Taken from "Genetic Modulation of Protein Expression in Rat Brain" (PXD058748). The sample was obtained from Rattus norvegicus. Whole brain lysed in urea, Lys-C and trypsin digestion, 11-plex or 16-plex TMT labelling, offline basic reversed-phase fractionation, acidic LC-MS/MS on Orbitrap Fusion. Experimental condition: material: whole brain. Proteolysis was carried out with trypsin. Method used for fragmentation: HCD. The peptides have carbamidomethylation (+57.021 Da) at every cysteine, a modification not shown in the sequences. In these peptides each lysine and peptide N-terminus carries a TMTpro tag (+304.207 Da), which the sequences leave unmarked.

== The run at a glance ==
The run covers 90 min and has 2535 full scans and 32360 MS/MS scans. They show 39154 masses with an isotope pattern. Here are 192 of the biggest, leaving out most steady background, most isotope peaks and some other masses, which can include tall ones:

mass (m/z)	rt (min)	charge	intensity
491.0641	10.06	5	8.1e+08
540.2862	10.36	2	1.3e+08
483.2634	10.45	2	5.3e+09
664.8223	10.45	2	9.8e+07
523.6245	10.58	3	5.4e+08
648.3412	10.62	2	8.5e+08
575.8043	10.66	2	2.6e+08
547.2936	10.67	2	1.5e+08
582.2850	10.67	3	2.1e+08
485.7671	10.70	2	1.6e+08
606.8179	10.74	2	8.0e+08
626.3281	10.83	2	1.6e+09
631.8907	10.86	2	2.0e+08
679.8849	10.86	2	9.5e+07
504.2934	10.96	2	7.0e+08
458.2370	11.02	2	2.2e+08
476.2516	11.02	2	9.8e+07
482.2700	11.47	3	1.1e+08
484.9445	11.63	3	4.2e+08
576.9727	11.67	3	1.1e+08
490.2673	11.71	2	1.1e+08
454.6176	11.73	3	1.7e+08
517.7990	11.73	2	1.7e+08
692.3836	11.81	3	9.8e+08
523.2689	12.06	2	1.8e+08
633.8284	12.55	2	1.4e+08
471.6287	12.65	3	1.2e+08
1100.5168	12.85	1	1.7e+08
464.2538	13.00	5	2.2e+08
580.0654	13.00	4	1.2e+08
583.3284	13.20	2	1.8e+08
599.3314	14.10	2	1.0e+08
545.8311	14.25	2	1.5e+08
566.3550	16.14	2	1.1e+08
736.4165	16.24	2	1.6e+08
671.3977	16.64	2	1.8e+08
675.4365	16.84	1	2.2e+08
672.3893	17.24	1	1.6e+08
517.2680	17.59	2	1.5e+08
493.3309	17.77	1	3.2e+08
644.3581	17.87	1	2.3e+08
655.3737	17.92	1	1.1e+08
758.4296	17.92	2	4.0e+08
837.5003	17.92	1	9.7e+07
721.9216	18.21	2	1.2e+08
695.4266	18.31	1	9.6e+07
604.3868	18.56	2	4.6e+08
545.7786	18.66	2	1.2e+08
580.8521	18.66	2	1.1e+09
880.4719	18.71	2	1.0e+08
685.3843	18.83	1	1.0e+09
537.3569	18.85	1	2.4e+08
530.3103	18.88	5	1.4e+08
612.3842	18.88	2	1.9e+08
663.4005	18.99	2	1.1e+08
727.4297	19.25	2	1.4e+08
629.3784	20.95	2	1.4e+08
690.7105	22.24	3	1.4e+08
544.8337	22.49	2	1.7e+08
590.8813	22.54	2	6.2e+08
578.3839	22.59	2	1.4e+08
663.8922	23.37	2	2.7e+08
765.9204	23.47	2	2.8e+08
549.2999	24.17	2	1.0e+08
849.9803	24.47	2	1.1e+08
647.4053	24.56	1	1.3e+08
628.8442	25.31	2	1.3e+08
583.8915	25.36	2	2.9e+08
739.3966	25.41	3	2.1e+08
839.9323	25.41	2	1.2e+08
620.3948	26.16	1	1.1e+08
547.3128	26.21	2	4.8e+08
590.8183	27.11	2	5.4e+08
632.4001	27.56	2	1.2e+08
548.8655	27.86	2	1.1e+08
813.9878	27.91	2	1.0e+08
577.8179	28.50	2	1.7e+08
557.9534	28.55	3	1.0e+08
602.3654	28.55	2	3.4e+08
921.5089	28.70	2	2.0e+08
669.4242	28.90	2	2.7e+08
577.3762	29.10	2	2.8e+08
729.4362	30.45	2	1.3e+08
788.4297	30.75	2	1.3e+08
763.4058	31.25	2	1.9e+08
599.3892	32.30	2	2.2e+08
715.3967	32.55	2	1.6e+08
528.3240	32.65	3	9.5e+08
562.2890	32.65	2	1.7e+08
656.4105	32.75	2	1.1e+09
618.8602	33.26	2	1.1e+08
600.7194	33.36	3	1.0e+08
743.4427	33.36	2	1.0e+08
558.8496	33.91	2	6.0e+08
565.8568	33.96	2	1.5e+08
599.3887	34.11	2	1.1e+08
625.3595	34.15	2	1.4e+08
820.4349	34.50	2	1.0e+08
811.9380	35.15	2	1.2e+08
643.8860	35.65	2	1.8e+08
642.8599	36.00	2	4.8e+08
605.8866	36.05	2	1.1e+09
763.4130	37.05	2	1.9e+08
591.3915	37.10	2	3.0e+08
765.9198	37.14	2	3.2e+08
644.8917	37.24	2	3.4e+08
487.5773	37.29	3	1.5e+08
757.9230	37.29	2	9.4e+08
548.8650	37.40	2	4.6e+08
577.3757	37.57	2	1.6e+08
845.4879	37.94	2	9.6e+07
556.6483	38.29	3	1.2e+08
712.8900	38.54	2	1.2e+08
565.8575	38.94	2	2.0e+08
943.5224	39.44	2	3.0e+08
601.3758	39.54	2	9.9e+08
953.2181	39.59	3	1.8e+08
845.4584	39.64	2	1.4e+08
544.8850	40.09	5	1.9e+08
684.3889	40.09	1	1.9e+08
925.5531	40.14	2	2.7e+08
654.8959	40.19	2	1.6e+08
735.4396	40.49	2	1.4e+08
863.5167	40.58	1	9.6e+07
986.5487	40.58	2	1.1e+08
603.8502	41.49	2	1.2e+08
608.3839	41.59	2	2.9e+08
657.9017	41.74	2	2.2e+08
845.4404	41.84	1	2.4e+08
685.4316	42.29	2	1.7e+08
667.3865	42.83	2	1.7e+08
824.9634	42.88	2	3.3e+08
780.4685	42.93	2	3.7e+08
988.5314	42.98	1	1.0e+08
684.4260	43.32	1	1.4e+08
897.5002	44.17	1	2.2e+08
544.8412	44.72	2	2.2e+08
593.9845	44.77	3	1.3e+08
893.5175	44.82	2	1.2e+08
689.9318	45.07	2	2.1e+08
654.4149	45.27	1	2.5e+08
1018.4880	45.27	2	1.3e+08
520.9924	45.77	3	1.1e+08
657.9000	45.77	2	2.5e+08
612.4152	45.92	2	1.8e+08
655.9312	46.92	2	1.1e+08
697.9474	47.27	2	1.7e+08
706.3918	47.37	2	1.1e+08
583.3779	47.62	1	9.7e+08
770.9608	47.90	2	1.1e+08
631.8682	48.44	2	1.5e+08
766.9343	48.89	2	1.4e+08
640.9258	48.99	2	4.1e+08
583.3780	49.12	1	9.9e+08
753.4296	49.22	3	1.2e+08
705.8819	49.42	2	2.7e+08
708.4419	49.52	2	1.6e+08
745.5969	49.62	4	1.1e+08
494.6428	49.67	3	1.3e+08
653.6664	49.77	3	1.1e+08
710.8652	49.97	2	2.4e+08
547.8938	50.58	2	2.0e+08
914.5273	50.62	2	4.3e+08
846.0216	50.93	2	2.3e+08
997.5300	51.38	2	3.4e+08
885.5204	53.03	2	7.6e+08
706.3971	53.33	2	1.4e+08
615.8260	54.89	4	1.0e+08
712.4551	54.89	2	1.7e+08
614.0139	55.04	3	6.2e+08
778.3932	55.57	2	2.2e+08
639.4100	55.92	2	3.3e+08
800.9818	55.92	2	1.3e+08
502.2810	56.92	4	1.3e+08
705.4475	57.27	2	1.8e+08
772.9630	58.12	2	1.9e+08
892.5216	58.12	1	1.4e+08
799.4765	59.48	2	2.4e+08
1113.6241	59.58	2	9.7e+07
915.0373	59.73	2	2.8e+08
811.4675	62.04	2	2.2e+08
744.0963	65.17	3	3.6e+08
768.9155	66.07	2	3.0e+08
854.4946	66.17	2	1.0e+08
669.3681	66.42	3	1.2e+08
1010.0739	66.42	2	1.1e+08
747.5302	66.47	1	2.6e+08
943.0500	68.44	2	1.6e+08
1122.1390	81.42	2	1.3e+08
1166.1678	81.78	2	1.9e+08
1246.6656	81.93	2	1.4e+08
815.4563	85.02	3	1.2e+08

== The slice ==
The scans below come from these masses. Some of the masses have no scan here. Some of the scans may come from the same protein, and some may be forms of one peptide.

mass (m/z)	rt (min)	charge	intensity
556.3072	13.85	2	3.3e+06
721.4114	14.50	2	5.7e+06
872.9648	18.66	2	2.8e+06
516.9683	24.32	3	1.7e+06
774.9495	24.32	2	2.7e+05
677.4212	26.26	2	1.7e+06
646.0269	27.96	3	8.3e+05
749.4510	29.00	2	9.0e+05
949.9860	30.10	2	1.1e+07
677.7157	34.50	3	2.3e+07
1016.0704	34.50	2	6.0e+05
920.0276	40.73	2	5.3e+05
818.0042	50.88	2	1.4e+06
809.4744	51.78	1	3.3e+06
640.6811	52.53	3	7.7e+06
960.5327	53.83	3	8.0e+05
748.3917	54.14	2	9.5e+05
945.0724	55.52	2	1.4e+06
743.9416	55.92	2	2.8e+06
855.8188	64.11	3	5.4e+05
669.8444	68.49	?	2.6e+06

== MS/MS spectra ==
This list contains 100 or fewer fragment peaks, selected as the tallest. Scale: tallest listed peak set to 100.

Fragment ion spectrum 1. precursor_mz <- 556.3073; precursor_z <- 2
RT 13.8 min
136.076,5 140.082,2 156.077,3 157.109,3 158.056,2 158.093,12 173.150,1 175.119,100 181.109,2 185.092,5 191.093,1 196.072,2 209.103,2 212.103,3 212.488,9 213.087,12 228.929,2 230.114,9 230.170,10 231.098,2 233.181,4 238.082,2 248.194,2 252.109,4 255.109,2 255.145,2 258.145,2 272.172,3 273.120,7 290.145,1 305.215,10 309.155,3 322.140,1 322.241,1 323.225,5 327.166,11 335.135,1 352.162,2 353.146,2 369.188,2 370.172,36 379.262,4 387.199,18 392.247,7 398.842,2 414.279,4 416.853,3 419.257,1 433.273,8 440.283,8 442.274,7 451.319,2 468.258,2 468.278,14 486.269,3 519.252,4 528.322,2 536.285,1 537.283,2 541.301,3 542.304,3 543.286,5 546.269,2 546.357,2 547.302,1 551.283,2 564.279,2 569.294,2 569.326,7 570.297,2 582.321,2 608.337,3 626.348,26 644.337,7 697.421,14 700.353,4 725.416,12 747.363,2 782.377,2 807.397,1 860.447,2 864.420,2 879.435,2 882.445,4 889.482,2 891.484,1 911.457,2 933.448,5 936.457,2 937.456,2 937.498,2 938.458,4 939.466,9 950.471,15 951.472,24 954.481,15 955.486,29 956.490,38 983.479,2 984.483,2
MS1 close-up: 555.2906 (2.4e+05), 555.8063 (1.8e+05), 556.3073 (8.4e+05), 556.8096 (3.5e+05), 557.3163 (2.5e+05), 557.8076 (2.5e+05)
Candidate sequences:
1. YTGVPDR (0.99)
From: RCG56561 (rCG_56561, A6IA53)
Identified fragments:
y1	175.119
y2	290.145
y3	387.199
y4	486.269
y5	543.286
y6	644.337
b1	468.278
b2	569.326
b3	626.348
b4	725.416
b6	937.498
y1-H2O	157.109
y1-NH3	158.093
y2-NH3	273.120
y3-H2O	369.188
y3-NH3	370.172
y4-H2O	468.258
b3-H2O	608.337
a1	440.283
a4	697.421
prec-H2O++	547.302
int. PD-CO	185.092
int. PD	213.087
int. TGV	258.145
imm(Y)	136.076
intact tag	305.215

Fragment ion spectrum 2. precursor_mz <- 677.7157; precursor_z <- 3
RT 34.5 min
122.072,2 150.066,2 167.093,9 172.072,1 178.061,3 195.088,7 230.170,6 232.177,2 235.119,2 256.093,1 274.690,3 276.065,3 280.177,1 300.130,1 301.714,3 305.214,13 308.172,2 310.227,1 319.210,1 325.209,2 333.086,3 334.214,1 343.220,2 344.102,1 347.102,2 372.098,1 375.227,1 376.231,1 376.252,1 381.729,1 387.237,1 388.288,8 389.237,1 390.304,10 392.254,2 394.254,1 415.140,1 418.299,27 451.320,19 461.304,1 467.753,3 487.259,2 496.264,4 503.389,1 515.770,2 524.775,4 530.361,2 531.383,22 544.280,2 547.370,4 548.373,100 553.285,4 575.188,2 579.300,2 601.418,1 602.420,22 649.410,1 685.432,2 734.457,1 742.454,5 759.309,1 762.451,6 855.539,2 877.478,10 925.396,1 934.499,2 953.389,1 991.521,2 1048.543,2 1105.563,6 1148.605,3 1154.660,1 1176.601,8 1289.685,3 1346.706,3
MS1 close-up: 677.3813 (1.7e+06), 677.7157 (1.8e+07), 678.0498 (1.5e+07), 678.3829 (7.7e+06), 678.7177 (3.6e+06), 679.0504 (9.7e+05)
Candidate sequences:
1. IIACDGGGGALGHPK (0.99)
From: NADH dehydrogenase [ubiquinone] iron-sulfur protein 6, mitochondrial (Ndufs6, M0RAX2)
Identified fragments:
y1	451.320
y2	548.373
y2++	274.690
y3	685.432
y3++	343.220
y4	742.454
y5	855.539
y10	1154.660
b1	418.299
b2	531.383
b3	602.420
b4	762.451
b5	877.478
b6	934.499
b7	991.521
b8	1048.543
b9	1105.563
b10	1176.601
b11	1289.685
b12	1346.706
y2-H2O	530.361
a1	390.304
a2	503.389
a4	734.457
a10	1148.605
int. GH-CO	167.093
int. GGG	172.072
int. GH	195.088
int. HP	235.119
int. CD	276.065
int. LGH	308.172
int. CDG	333.086
int. ACD	347.102
intact tag	305.214

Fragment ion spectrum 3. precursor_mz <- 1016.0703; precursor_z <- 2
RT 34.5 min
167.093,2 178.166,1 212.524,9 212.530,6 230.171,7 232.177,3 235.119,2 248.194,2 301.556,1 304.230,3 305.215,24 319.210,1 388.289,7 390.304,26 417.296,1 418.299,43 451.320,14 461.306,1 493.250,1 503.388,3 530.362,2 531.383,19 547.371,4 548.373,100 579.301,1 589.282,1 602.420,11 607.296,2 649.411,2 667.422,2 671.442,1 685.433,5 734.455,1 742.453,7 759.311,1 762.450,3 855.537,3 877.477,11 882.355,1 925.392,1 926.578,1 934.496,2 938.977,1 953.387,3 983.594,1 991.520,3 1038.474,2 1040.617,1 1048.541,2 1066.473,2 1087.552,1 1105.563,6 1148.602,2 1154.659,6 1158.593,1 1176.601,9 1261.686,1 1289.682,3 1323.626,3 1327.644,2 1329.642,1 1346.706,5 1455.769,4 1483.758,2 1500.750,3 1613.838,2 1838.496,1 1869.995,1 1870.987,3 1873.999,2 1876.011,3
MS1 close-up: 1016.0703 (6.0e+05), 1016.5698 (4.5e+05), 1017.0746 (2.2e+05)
The same neutral mass as scan 2, at another charge and at about the same time. Recurring here: scan 2's b11, b12, y1, y2, y3, y4, y5 and y10.
Candidate sequences:
1. IIACDGGGGALGHPK (0.99)
From: NADH dehydrogenase [ubiquinone] iron-sulfur protein 6, mitochondrial (Ndufs6, M0RAX2)
Identified fragments:
y1	451.320
y2	548.373
y3	685.433
y4	742.453
y5	855.537
y6	926.578
y7	983.594
y8	1040.617
y10	1154.659
y13	1500.750
y14	1613.838
b1	418.299
b2	531.383
b3	602.420
b4	762.450
b5	877.477
b6	934.496
b7	991.520
b8	1048.541
b9	1105.563
b10	1176.601
b11	1289.682
b12	1346.706
b13	1483.758
y2-H2O	530.362
y3-H2O	667.422
b9-H2O	1087.552
b10-H2O	1158.593
a1	390.304
a2	503.388
a4	734.455
a10	1148.602
a11	1261.686
a13	1455.769
int. HP	235.119
intact tag	305.215

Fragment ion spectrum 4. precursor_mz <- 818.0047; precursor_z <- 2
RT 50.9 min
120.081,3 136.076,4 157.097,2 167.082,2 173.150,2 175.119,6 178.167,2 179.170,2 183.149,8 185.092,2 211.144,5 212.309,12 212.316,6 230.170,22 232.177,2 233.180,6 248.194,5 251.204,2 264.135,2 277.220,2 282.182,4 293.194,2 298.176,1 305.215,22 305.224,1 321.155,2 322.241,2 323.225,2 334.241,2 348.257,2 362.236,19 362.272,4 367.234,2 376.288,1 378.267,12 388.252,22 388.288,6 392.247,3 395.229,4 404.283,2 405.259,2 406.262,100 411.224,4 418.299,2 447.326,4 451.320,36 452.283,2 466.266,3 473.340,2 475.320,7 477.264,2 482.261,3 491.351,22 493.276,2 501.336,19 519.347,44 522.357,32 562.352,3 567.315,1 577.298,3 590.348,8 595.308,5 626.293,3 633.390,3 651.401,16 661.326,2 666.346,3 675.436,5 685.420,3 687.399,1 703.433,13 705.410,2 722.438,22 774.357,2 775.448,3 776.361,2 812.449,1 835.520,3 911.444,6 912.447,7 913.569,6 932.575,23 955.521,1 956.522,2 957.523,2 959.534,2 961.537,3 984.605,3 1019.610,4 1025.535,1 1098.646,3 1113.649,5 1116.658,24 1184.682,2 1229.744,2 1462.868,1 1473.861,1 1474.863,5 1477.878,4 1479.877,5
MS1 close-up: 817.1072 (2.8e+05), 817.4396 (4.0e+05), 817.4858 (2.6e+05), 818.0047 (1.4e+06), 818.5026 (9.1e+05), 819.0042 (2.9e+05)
Candidate sequences:
1. TIPSPLAEAK (0.99)
From: DENN domain containing 1A (Dennd1a, A0ABK0LPF5)
Identified fragments:
y1	451.320
y2	522.357
y3	651.401
y4	722.438
y5	835.520
y6	932.575
y7	1019.610
y8	1116.658
y9	1229.744
b1	406.262
b2	519.347
b4	703.433
b6	913.569
b7	984.605
b8	1113.649
b9	1184.682
y3-H2O	633.390
y4-NH3	705.410
y8-H2O	1098.646
b2-H2O	501.336
b4-H2O	685.420
a1	378.267
a2	491.351
a4	675.436
int. PS-CO	157.097
int. PS-H2O	167.082
int. IP-CO	183.149
int. PS	185.092
int. IP	211.144
int. PLA	282.182
int. IPS	298.176
int. IPSP	395.229
int. PLAE	411.224
int. PSPLA	466.266
int. PLAEA	482.261
int. PSPLAE	595.308
intact tag	305.215

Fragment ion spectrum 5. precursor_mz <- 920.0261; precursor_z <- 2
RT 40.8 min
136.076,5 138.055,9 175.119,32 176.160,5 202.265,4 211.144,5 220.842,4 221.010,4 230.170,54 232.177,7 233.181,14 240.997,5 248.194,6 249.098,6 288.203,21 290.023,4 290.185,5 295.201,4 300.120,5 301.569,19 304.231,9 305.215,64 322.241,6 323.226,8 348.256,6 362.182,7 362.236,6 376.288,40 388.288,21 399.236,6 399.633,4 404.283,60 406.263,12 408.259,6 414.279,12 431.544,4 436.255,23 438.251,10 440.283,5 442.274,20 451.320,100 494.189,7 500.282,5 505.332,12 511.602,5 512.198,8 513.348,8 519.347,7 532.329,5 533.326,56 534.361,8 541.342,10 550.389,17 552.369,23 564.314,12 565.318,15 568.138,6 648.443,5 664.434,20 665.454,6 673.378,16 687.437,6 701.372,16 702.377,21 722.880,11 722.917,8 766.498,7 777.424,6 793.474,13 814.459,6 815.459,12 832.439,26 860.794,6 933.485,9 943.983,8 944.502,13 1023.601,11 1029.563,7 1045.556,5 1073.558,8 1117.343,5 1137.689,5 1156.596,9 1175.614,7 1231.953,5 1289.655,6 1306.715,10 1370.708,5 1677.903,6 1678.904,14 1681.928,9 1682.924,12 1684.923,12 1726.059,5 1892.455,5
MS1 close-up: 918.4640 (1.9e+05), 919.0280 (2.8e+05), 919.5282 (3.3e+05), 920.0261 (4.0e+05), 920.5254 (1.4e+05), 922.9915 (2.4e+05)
Candidate sequences:
1. VEPSDTIENVK (0.99)
From: Ubiquitin-ribosomal protein eL40 fusion protein (Uba52, P62986) (or a close relative)
Identified fragments:
y1	451.320
y2	550.389
y3	664.434
y4	793.474
y9	1306.715
b1	404.283
b2	533.326
b5	832.439
b6	933.485
b8	1175.614
b9	1289.655
b10-H2O	1370.708
a1	376.288
a2	505.332
int. PSD	300.120
intact tag	305.215

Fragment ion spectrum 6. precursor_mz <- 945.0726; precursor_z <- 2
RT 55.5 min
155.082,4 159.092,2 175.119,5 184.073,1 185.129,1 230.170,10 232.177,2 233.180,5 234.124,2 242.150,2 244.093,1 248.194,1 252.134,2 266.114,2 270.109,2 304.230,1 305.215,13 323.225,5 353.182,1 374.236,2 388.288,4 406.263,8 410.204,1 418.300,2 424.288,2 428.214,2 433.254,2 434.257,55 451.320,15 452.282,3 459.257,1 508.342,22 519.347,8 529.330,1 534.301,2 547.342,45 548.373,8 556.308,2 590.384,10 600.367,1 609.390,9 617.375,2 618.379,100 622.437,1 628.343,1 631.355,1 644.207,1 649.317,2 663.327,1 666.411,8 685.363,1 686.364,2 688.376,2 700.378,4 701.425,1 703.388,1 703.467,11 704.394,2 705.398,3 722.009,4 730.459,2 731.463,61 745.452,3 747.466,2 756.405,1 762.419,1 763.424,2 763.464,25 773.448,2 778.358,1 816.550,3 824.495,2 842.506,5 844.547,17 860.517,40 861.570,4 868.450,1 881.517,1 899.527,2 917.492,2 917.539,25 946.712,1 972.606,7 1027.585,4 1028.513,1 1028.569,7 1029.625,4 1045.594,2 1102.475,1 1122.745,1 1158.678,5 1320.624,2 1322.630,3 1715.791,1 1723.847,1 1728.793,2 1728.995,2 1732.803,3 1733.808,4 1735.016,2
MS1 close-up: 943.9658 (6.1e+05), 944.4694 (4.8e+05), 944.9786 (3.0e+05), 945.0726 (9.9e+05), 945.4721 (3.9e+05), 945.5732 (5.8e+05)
Candidate sequences:
1. ELAIIQGPPGTGK (0.99)
From: NFX1-type zinc finger-containing protein 1 (Znfx1, Q7TP99)
Identified fragments:
y1	451.320
y2	508.342
y3	609.390
y4	666.411
y5	763.464
y6	860.517
y7	917.539
y8	1045.594
y9	1158.678
b1	434.257
b2	547.342
b3	618.379
b4	731.463
b5	844.547
b6	972.606
b7	1029.625
y5-H2O	745.452
y6-H2O	842.506
y7-H2O	899.527
y8-H2O	1027.585
y8-NH3	1028.569
b2-H2O	529.330
b3-H2O	600.367
a1	406.263
a2	519.347
a3	590.384
a4	703.467
a5	816.550
int. GP	155.082
int. LA	185.129
int. IQ	242.150
int. GPP	252.134
int. PPGT	353.182
int. PPGTG	410.204
intact tag	305.215

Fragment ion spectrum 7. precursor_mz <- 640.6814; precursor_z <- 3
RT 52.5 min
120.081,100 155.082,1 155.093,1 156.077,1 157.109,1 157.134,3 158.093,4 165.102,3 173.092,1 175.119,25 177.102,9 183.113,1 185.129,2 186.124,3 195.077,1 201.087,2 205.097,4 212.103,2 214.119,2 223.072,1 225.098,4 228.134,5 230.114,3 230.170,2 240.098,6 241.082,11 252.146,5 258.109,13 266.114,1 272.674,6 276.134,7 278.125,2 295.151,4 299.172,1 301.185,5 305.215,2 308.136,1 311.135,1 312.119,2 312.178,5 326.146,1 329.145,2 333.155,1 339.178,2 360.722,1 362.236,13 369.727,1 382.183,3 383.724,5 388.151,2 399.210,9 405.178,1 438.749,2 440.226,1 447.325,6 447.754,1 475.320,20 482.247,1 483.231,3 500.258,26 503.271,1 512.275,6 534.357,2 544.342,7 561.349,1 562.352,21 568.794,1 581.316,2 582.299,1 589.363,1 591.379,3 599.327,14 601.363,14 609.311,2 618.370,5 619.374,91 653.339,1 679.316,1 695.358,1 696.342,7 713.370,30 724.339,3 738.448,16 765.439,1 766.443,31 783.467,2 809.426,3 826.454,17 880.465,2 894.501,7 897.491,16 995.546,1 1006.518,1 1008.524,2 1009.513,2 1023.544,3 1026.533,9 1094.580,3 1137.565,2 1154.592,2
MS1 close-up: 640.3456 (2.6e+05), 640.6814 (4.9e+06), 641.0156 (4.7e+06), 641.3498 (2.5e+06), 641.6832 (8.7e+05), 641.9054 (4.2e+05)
Candidate sequences:
1. GLSGFQEALNVTSHR (0.99)
From: non-specific serine/threonine protein kinase (Tnik, A0A0G2K490)
Identified fragments:
y1	175.119
y2	312.178
y3	399.210
y4	500.258
y5	599.327
y6	713.370
y7	826.454
y8	897.491
y9	1026.533
y10	1154.592
b1	362.236
b2	475.320
b3	562.352
b4	619.374
b5	766.443
b6	894.501
b7	1023.544
b8	1094.580
y1-H2O	157.109
y1-NH3	158.093
y2-NH3	295.151
y3-NH3	382.183
y4-H2O	482.247
y4-NH3	483.231
y5-H2O	581.316
y5-NH3	582.299
y6-H2O	695.358
y6-NH3	696.342
y7-NH3	809.426
y8-NH3	880.465
y9-H2O	1008.524
y9-NH3	1009.513
y10-NH3	1137.565
y10-H2O++	568.794
b3-H2O	544.342
b4-H2O	601.363
b7-NH3	1006.518
a2	447.325
a3	534.357
a4	591.379
a5	738.448
a7	995.546
int. AL-CO	157.134
int. EA-CO	173.092
int. GF-CO	177.102
int. AL	185.129
int. NV-CO	186.124
int. EA	201.087
int. GF	205.097
int. NV	214.119
int. SH	225.098
int. LN	228.134
int. QE-CO	230.114
int. QE-H2O	240.098
int. QE	258.109
int. FQ	276.134
int. ALN	299.172
int. TSH-H2O	308.136
int. QEA-H2O	311.135
int. TSH	326.146
int. QEA	329.145
int. GFQ	333.155
int. FQE	405.178
imm(F)	120.081
intact tag	305.215

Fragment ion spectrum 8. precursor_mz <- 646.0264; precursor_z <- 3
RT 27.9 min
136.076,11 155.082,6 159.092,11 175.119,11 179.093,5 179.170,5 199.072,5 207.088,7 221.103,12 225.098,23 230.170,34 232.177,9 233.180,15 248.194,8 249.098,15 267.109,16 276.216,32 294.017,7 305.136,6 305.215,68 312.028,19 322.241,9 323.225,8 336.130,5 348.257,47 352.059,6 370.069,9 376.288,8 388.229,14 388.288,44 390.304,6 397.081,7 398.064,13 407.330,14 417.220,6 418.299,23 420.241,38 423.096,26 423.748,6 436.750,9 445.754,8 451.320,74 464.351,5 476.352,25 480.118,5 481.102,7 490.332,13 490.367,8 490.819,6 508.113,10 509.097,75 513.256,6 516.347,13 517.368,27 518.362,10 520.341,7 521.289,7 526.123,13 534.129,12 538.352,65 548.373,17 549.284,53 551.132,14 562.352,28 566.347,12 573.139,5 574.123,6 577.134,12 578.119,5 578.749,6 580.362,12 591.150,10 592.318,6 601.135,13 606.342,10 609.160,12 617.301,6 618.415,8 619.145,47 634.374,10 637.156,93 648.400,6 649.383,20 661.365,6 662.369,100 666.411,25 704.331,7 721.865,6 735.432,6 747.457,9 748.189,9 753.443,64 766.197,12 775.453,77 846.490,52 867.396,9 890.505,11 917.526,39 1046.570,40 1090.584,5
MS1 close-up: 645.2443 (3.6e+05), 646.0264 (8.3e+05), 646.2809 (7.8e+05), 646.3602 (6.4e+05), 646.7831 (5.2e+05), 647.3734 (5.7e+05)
Candidate sequences:
1. DELLAAEHSQSK (0.99)
From: Spectrin alpha chain, erythrocytic 1 (Spta1, D4A678)
Identified fragments:
y1	451.320
y2	538.352
y3	666.411
y4	753.443
y5	890.505
y5++	445.754
y7	1090.584
b1	420.241
b2	549.284
b3	662.369
b4	775.453
b5	846.490
b6	917.526
b7	1046.570
b8++	592.318
y2-H2O	520.341
y3-H2O	648.400
y3-NH3	649.383
y4-H2O	735.432
y5-H2O++	436.750
a2	521.289
a3	634.374
a4	747.457
intact tag	305.215

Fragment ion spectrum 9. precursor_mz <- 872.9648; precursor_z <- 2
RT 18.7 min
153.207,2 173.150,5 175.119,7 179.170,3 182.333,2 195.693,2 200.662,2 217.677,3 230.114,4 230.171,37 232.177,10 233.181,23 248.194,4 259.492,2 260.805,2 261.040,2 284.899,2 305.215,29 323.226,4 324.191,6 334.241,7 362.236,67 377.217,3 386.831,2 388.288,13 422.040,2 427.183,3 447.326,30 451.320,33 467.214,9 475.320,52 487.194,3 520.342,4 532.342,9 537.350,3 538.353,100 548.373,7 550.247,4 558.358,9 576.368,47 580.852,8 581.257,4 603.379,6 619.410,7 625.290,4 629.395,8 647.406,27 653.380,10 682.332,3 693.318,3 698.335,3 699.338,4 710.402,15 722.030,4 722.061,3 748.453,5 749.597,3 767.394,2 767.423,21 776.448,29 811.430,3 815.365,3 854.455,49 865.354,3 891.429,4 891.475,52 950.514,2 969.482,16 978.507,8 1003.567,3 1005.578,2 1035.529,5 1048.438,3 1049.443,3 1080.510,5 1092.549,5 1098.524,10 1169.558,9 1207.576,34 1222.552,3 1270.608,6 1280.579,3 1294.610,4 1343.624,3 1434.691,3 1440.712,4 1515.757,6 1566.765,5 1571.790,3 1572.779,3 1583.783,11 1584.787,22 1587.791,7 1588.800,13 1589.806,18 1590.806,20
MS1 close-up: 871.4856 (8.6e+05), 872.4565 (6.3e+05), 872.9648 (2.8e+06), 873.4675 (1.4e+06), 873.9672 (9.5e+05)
Candidate sequences:
1. GLTAEDSGGDSK (0.99)
From: N-terminal amino-acid N(alpha)-acetyltransferase NatA (Naa10, D3ZUQ2)
Identified fragments:
y1	451.320
y2	538.353
y3	653.380
y4	710.402
y5	767.423
y6	854.455
y7	969.482
y8	1098.524
y9	1169.558
y10	1270.608
b1	362.236
b2	475.320
b3	576.368
b4	647.406
b5	776.448
b6	891.475
b7	978.507
b8	1035.529
b9	1092.549
b10	1207.576
b11	1294.610
y2-H2O	520.342
y8-H2O	1080.510
b3-H2O	558.358
b4-H2O	629.395
a1	334.241
a2	447.326
a3	548.373
a4	619.410
a5	748.453
a7	950.514
intact tag	305.215

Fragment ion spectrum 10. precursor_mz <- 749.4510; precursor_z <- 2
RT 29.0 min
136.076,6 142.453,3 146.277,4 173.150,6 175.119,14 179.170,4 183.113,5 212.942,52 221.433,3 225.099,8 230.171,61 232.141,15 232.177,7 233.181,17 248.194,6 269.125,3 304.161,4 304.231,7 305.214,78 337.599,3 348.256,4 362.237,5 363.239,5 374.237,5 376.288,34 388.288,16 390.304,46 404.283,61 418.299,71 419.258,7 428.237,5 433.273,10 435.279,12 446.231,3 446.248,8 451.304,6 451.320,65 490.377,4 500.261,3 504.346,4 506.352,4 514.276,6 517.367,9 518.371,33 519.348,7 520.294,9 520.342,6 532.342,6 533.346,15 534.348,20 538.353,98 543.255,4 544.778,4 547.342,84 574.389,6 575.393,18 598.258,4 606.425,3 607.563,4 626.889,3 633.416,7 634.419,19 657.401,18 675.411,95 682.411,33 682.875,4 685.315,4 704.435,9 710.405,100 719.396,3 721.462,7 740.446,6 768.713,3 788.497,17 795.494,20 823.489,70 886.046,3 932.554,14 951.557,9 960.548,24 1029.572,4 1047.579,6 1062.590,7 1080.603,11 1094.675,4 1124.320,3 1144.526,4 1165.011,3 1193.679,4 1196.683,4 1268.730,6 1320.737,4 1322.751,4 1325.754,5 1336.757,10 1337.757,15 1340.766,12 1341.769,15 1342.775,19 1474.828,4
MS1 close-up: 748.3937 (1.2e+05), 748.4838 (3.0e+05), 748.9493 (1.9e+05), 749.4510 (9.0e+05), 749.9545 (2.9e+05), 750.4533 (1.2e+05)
Candidate sequences:
1. IEYIHSK (0.80)
2. IEYLHSK (0.20)
Mass alone cannot separate the I and L versions.
From: non-specific serine/threonine protein kinase (Csnk1e, Q99PS2)
Identified fragments (first sequence):
y1	451.320
y2	538.353
y3	675.411
y4	788.497
y5	951.557
y6	1080.603
b1	418.299
b2	547.342
b3	710.405
b4	823.489
b5	960.548
b6	1047.579
y2-H2O	520.342
y3-H2O	657.401
y6-H2O	1062.590
b6-H2O	1029.572
a1	390.304
a2	519.348
a3	682.411
a4	795.494
a5	932.554
prec-H2O++	740.446
int. HS	225.099
int. EYIH	543.255
imm(Y)	136.076
intact tag	305.214

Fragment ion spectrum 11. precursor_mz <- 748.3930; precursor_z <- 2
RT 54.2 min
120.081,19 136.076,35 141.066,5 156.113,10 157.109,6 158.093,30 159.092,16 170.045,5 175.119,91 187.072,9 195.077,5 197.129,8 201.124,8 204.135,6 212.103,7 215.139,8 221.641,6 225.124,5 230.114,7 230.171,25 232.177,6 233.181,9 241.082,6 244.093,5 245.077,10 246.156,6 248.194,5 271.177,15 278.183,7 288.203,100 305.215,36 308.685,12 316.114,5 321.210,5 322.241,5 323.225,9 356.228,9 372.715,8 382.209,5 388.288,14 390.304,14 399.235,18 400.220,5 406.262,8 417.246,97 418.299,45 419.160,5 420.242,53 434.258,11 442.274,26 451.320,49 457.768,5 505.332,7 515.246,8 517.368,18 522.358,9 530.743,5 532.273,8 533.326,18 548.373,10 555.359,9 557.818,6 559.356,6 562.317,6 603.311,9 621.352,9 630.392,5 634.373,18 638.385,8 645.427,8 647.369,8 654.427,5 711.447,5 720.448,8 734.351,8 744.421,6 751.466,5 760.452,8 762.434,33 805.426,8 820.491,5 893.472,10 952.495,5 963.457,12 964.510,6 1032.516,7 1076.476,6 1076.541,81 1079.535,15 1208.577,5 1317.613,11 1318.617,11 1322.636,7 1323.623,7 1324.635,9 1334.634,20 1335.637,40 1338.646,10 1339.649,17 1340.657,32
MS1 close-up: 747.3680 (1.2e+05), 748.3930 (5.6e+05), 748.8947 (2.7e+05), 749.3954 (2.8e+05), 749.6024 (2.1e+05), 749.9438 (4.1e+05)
Candidate sequences:
1. DLTQMADELR (0.99)
From: N-terminal amino-acid N(alpha)-acetyltransferase NatA (Naa10, D3ZUQ2)
Identified fragments:
y1	175.119
y2	288.203
y3	417.246
y4	532.273
y5	603.311
y6	734.351
y8	963.457
y9	1076.541
b1	420.242
b2	533.326
b3	634.373
b4	762.434
b5	893.472
b6	964.510
b7	1079.535
b8	1208.577
y1-H2O	157.109
y1-NH3	158.093
y2-NH3	271.177
y3-H2O	399.235
y3-NH3	400.220
y4-NH3	515.246
b4-H2O	744.421
a2	505.332
int. AD	187.072
int. LT-H2O	197.129
int. TQ-H2O	212.103
int. LT	215.139
int. TQ	230.114
int. DE	245.077
int. ADE	316.114
intact tag	305.215

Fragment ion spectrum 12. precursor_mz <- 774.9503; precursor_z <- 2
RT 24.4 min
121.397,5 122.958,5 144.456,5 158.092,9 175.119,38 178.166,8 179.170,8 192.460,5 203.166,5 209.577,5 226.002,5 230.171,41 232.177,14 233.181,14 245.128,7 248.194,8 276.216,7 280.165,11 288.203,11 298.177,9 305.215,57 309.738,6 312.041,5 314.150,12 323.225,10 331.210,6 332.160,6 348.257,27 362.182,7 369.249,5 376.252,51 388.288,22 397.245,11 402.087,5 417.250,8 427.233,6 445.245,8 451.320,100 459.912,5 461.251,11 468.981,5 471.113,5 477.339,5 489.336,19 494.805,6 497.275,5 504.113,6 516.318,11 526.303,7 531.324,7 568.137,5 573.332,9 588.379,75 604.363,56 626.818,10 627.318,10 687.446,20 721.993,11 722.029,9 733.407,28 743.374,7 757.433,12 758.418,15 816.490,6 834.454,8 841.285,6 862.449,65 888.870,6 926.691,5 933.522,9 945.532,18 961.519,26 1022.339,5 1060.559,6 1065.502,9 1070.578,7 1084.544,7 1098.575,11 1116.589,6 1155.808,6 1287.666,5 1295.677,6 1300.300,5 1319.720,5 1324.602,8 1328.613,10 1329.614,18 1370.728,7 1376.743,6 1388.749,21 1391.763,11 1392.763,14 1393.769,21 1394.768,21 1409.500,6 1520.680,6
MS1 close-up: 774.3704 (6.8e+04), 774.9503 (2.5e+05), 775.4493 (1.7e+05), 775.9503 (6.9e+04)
Candidate sequences:
1. ALDEEVHK (0.99)
From: Glutamine--fructose-6-phosphate aminotransferase [isomerizing] 1 (Gfpt1, P82808)
Identified fragments:
y1	451.320
y2	588.379
y3	687.446
y4	816.490
y5	945.532
y6	1060.559
b1	376.252
b2	489.336
b3	604.363
b4	733.407
b5	862.449
b6	961.519
b7	1098.575
a1	348.257
a5	834.454
a6	933.522
a7	1070.578
intact tag	305.215

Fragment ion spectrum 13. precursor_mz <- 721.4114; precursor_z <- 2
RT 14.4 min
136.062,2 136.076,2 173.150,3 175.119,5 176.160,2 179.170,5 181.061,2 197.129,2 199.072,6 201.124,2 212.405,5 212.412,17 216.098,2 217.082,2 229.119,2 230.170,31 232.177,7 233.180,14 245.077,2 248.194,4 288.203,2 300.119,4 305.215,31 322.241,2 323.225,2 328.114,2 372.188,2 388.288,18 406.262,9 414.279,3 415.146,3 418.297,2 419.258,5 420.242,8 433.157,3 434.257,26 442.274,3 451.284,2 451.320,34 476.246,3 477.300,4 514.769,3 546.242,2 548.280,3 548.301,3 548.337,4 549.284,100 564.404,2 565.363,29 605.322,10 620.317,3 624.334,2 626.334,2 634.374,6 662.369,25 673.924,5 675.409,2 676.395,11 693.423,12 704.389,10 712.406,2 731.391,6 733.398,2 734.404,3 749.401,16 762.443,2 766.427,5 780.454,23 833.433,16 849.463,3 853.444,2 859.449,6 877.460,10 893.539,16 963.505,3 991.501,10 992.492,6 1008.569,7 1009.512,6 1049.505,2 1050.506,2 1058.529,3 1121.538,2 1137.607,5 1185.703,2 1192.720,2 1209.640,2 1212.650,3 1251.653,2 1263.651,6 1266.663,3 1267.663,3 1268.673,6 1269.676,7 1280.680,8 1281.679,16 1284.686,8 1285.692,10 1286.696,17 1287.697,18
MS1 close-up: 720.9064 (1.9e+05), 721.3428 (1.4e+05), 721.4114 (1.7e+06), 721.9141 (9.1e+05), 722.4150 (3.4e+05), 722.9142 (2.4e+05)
Candidate sequences:
1. EDISQNK (0.98)
From: Oxysterol-binding protein (Osbpl8, A0A0G2JXN8)
Identified fragments:
y1	451.320
y2	565.363
y3	693.423
y4	780.454
y5	893.539
y6	1008.569
b1	434.257
b2	549.284
b3	662.369
b4	749.401
b5	877.460
b6	991.501
y2-NH3	548.337
y3-H2O	675.409
y3-NH3	676.395
y4-H2O	762.443
b4-H2O	731.391
b5-H2O	859.449
a1	406.262
a3	634.374
a5	849.463
a6	963.505
prec-H2O++	712.406
int. IS	201.124
int. SQ	216.098
int. DI	229.119
intact tag	305.215

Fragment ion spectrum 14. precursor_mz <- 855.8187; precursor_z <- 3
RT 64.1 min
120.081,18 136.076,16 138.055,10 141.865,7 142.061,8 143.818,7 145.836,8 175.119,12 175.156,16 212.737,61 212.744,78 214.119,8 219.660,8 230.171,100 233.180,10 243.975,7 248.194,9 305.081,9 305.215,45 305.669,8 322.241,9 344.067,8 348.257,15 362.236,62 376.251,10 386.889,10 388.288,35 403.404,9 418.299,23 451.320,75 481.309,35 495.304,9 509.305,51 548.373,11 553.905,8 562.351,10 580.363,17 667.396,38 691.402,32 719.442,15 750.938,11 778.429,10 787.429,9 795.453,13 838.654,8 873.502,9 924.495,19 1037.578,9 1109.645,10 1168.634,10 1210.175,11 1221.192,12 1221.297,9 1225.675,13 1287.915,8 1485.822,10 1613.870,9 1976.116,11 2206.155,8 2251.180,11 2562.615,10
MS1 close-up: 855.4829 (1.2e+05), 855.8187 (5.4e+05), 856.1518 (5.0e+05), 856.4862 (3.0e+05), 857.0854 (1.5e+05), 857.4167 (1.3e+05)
Candidate sequences:
1. GFPIKDDFLEQSEK (0.99)
From: Serpin family F member 2 (Serpinf2, A0A8I6AQI7)
Identified fragments:
y1	451.320
y2	580.363
y3	667.396
y4	795.453
y5	924.495
y6	1037.578
b1	362.236
b2	509.305
b4	719.442
b7++	691.402
y2-H2O	562.351
y4-NH3	778.429
a2	481.309
int. PIKDD	873.502
imm(F)	120.081
intact tag	305.215

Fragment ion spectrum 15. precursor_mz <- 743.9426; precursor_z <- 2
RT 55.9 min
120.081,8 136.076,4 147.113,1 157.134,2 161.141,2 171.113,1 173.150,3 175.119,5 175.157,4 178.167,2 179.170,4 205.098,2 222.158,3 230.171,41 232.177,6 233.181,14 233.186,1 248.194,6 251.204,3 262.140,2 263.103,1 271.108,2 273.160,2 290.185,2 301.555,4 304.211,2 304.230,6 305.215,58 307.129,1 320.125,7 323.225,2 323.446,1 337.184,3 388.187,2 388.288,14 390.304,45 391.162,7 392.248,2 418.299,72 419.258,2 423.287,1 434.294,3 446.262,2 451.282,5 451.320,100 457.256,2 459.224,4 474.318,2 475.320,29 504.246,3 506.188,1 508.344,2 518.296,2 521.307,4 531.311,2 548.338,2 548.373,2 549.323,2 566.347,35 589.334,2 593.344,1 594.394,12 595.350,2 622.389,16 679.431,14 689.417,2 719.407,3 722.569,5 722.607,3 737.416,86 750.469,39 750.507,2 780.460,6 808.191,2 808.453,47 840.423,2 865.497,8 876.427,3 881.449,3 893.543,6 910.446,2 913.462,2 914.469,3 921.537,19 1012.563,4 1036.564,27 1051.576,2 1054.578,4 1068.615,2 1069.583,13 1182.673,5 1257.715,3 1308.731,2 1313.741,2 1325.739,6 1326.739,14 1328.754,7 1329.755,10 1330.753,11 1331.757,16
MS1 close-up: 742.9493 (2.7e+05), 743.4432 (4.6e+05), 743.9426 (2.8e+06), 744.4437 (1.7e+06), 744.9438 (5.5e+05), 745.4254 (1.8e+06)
Candidate sequences:
1. LGFDAIDK (0.99)
From: Splicing factor, arginine/serine-rich 14 (Predicted) (Sugp2, A6KA71)
Identified fragments:
y1	451.320
y2	566.347
y3	679.431
y4	750.469
y5	865.497
y6	1012.563
y7	1069.583
b1	418.299
b2	475.320
b3	622.389
b4	737.416
b5	808.453
b6	921.537
b7	1036.564
y1-NH3	434.294
y2-H2O	548.338
y2-NH3	549.323
y7-H2O	1051.576
b4-H2O	719.407
a1	390.304
a3	594.394
a5	780.460
a6	893.543
int. GF	205.098
int. FD	263.103
int. GFD	320.125
int. GFDA	391.162
imm(F)	120.081
intact tag	305.215

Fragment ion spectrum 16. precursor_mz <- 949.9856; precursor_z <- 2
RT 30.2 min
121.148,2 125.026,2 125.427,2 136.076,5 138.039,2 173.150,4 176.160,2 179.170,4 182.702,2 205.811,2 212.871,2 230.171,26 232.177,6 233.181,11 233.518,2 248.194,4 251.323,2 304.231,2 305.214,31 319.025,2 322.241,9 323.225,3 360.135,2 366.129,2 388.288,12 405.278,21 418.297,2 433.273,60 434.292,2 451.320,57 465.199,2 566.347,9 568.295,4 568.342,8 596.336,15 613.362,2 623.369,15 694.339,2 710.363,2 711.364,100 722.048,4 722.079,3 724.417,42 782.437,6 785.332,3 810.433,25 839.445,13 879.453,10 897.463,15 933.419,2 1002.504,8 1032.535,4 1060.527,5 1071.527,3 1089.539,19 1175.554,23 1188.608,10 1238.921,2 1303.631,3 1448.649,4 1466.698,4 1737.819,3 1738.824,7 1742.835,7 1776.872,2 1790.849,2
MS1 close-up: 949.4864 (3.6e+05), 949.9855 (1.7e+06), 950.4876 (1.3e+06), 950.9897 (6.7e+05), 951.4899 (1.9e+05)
Candidate sequences:
1. QYDVSYDTGDK (0.99)
From: Glutamate decarboxylase 1 (Gad1, P18088)
Identified fragments:
y1	451.320
y2	566.347
y3	623.369
y4	724.417
y5	839.445
y6	1002.504
y7	1089.539
y8	1188.608
y9	1303.631
y10	1466.698
b1	433.273
b2	596.336
b3	711.364
b4	810.433
b5	897.463
b6	1060.527
b7	1175.554
b10	1448.649
y1-NH3	434.292
y7-H2O	1071.527
b3-NH3	694.339
b5-H2O	879.453
a1	405.278
a2	568.342
a4	782.437
a6	1032.535
int. SYD	366.129
int. YDVS	465.199
imm(Y)	136.076
intact tag	305.214

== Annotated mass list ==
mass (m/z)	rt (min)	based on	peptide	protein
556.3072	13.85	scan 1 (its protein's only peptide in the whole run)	YTGVPDR	RCG56561 (A6IA53) (rests on one peptide)
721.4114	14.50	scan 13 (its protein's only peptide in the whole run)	EDISQNK	Osbpl8 (rests on one peptide)
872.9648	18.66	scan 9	GLTAEDSGGDSK	Naa10
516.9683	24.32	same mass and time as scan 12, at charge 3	ALDEEVHK	Gfpt1
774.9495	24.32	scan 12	ALDEEVHK	Gfpt1
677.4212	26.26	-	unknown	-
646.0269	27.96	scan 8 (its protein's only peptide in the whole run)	DELLAAEHSQSK	Spta1 (rests on one peptide)
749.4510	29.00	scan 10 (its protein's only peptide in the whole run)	IEYIHSK (I or L uncertain)	Csnk1e (rests on one peptide)
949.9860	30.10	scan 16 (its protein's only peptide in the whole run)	QYDVSYDTGDK	Gad1 (rests on one peptide)
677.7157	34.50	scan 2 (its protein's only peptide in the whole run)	IIACDGGGGALGHPK	Ndufs6 (rests on one peptide)
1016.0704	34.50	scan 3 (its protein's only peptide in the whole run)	IIACDGGGGALGHPK	Ndufs6 (rests on one peptide)
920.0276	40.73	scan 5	VEPSDTIENVK	Uba52 (or a close relative)
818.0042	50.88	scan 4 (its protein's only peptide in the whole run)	TIPSPLAEAK	Dennd1a (rests on one peptide)
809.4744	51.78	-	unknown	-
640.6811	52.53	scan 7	GLSGFQEALNVTSHR	Tnik
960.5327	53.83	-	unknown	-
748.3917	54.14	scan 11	DLTQMADELR	Naa10
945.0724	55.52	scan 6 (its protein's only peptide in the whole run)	ELAIIQGPPGTGK	Znfx1 (rests on one peptide)
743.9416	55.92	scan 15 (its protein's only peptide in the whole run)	LGFDAIDK	Sugp2 (rests on one peptide)
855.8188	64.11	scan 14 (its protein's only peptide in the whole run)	GFPIKDDFLEQSEK	Serpinf2 (rests on one peptide)
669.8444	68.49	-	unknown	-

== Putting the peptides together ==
- Scans 9 and 11: 2 peptides of N-terminal amino-acid N(alpha)-acetyltransferase NatA (Naa10, D3ZUQ2). These scans cover residues 135-144 and 184-195 of its 220 residues.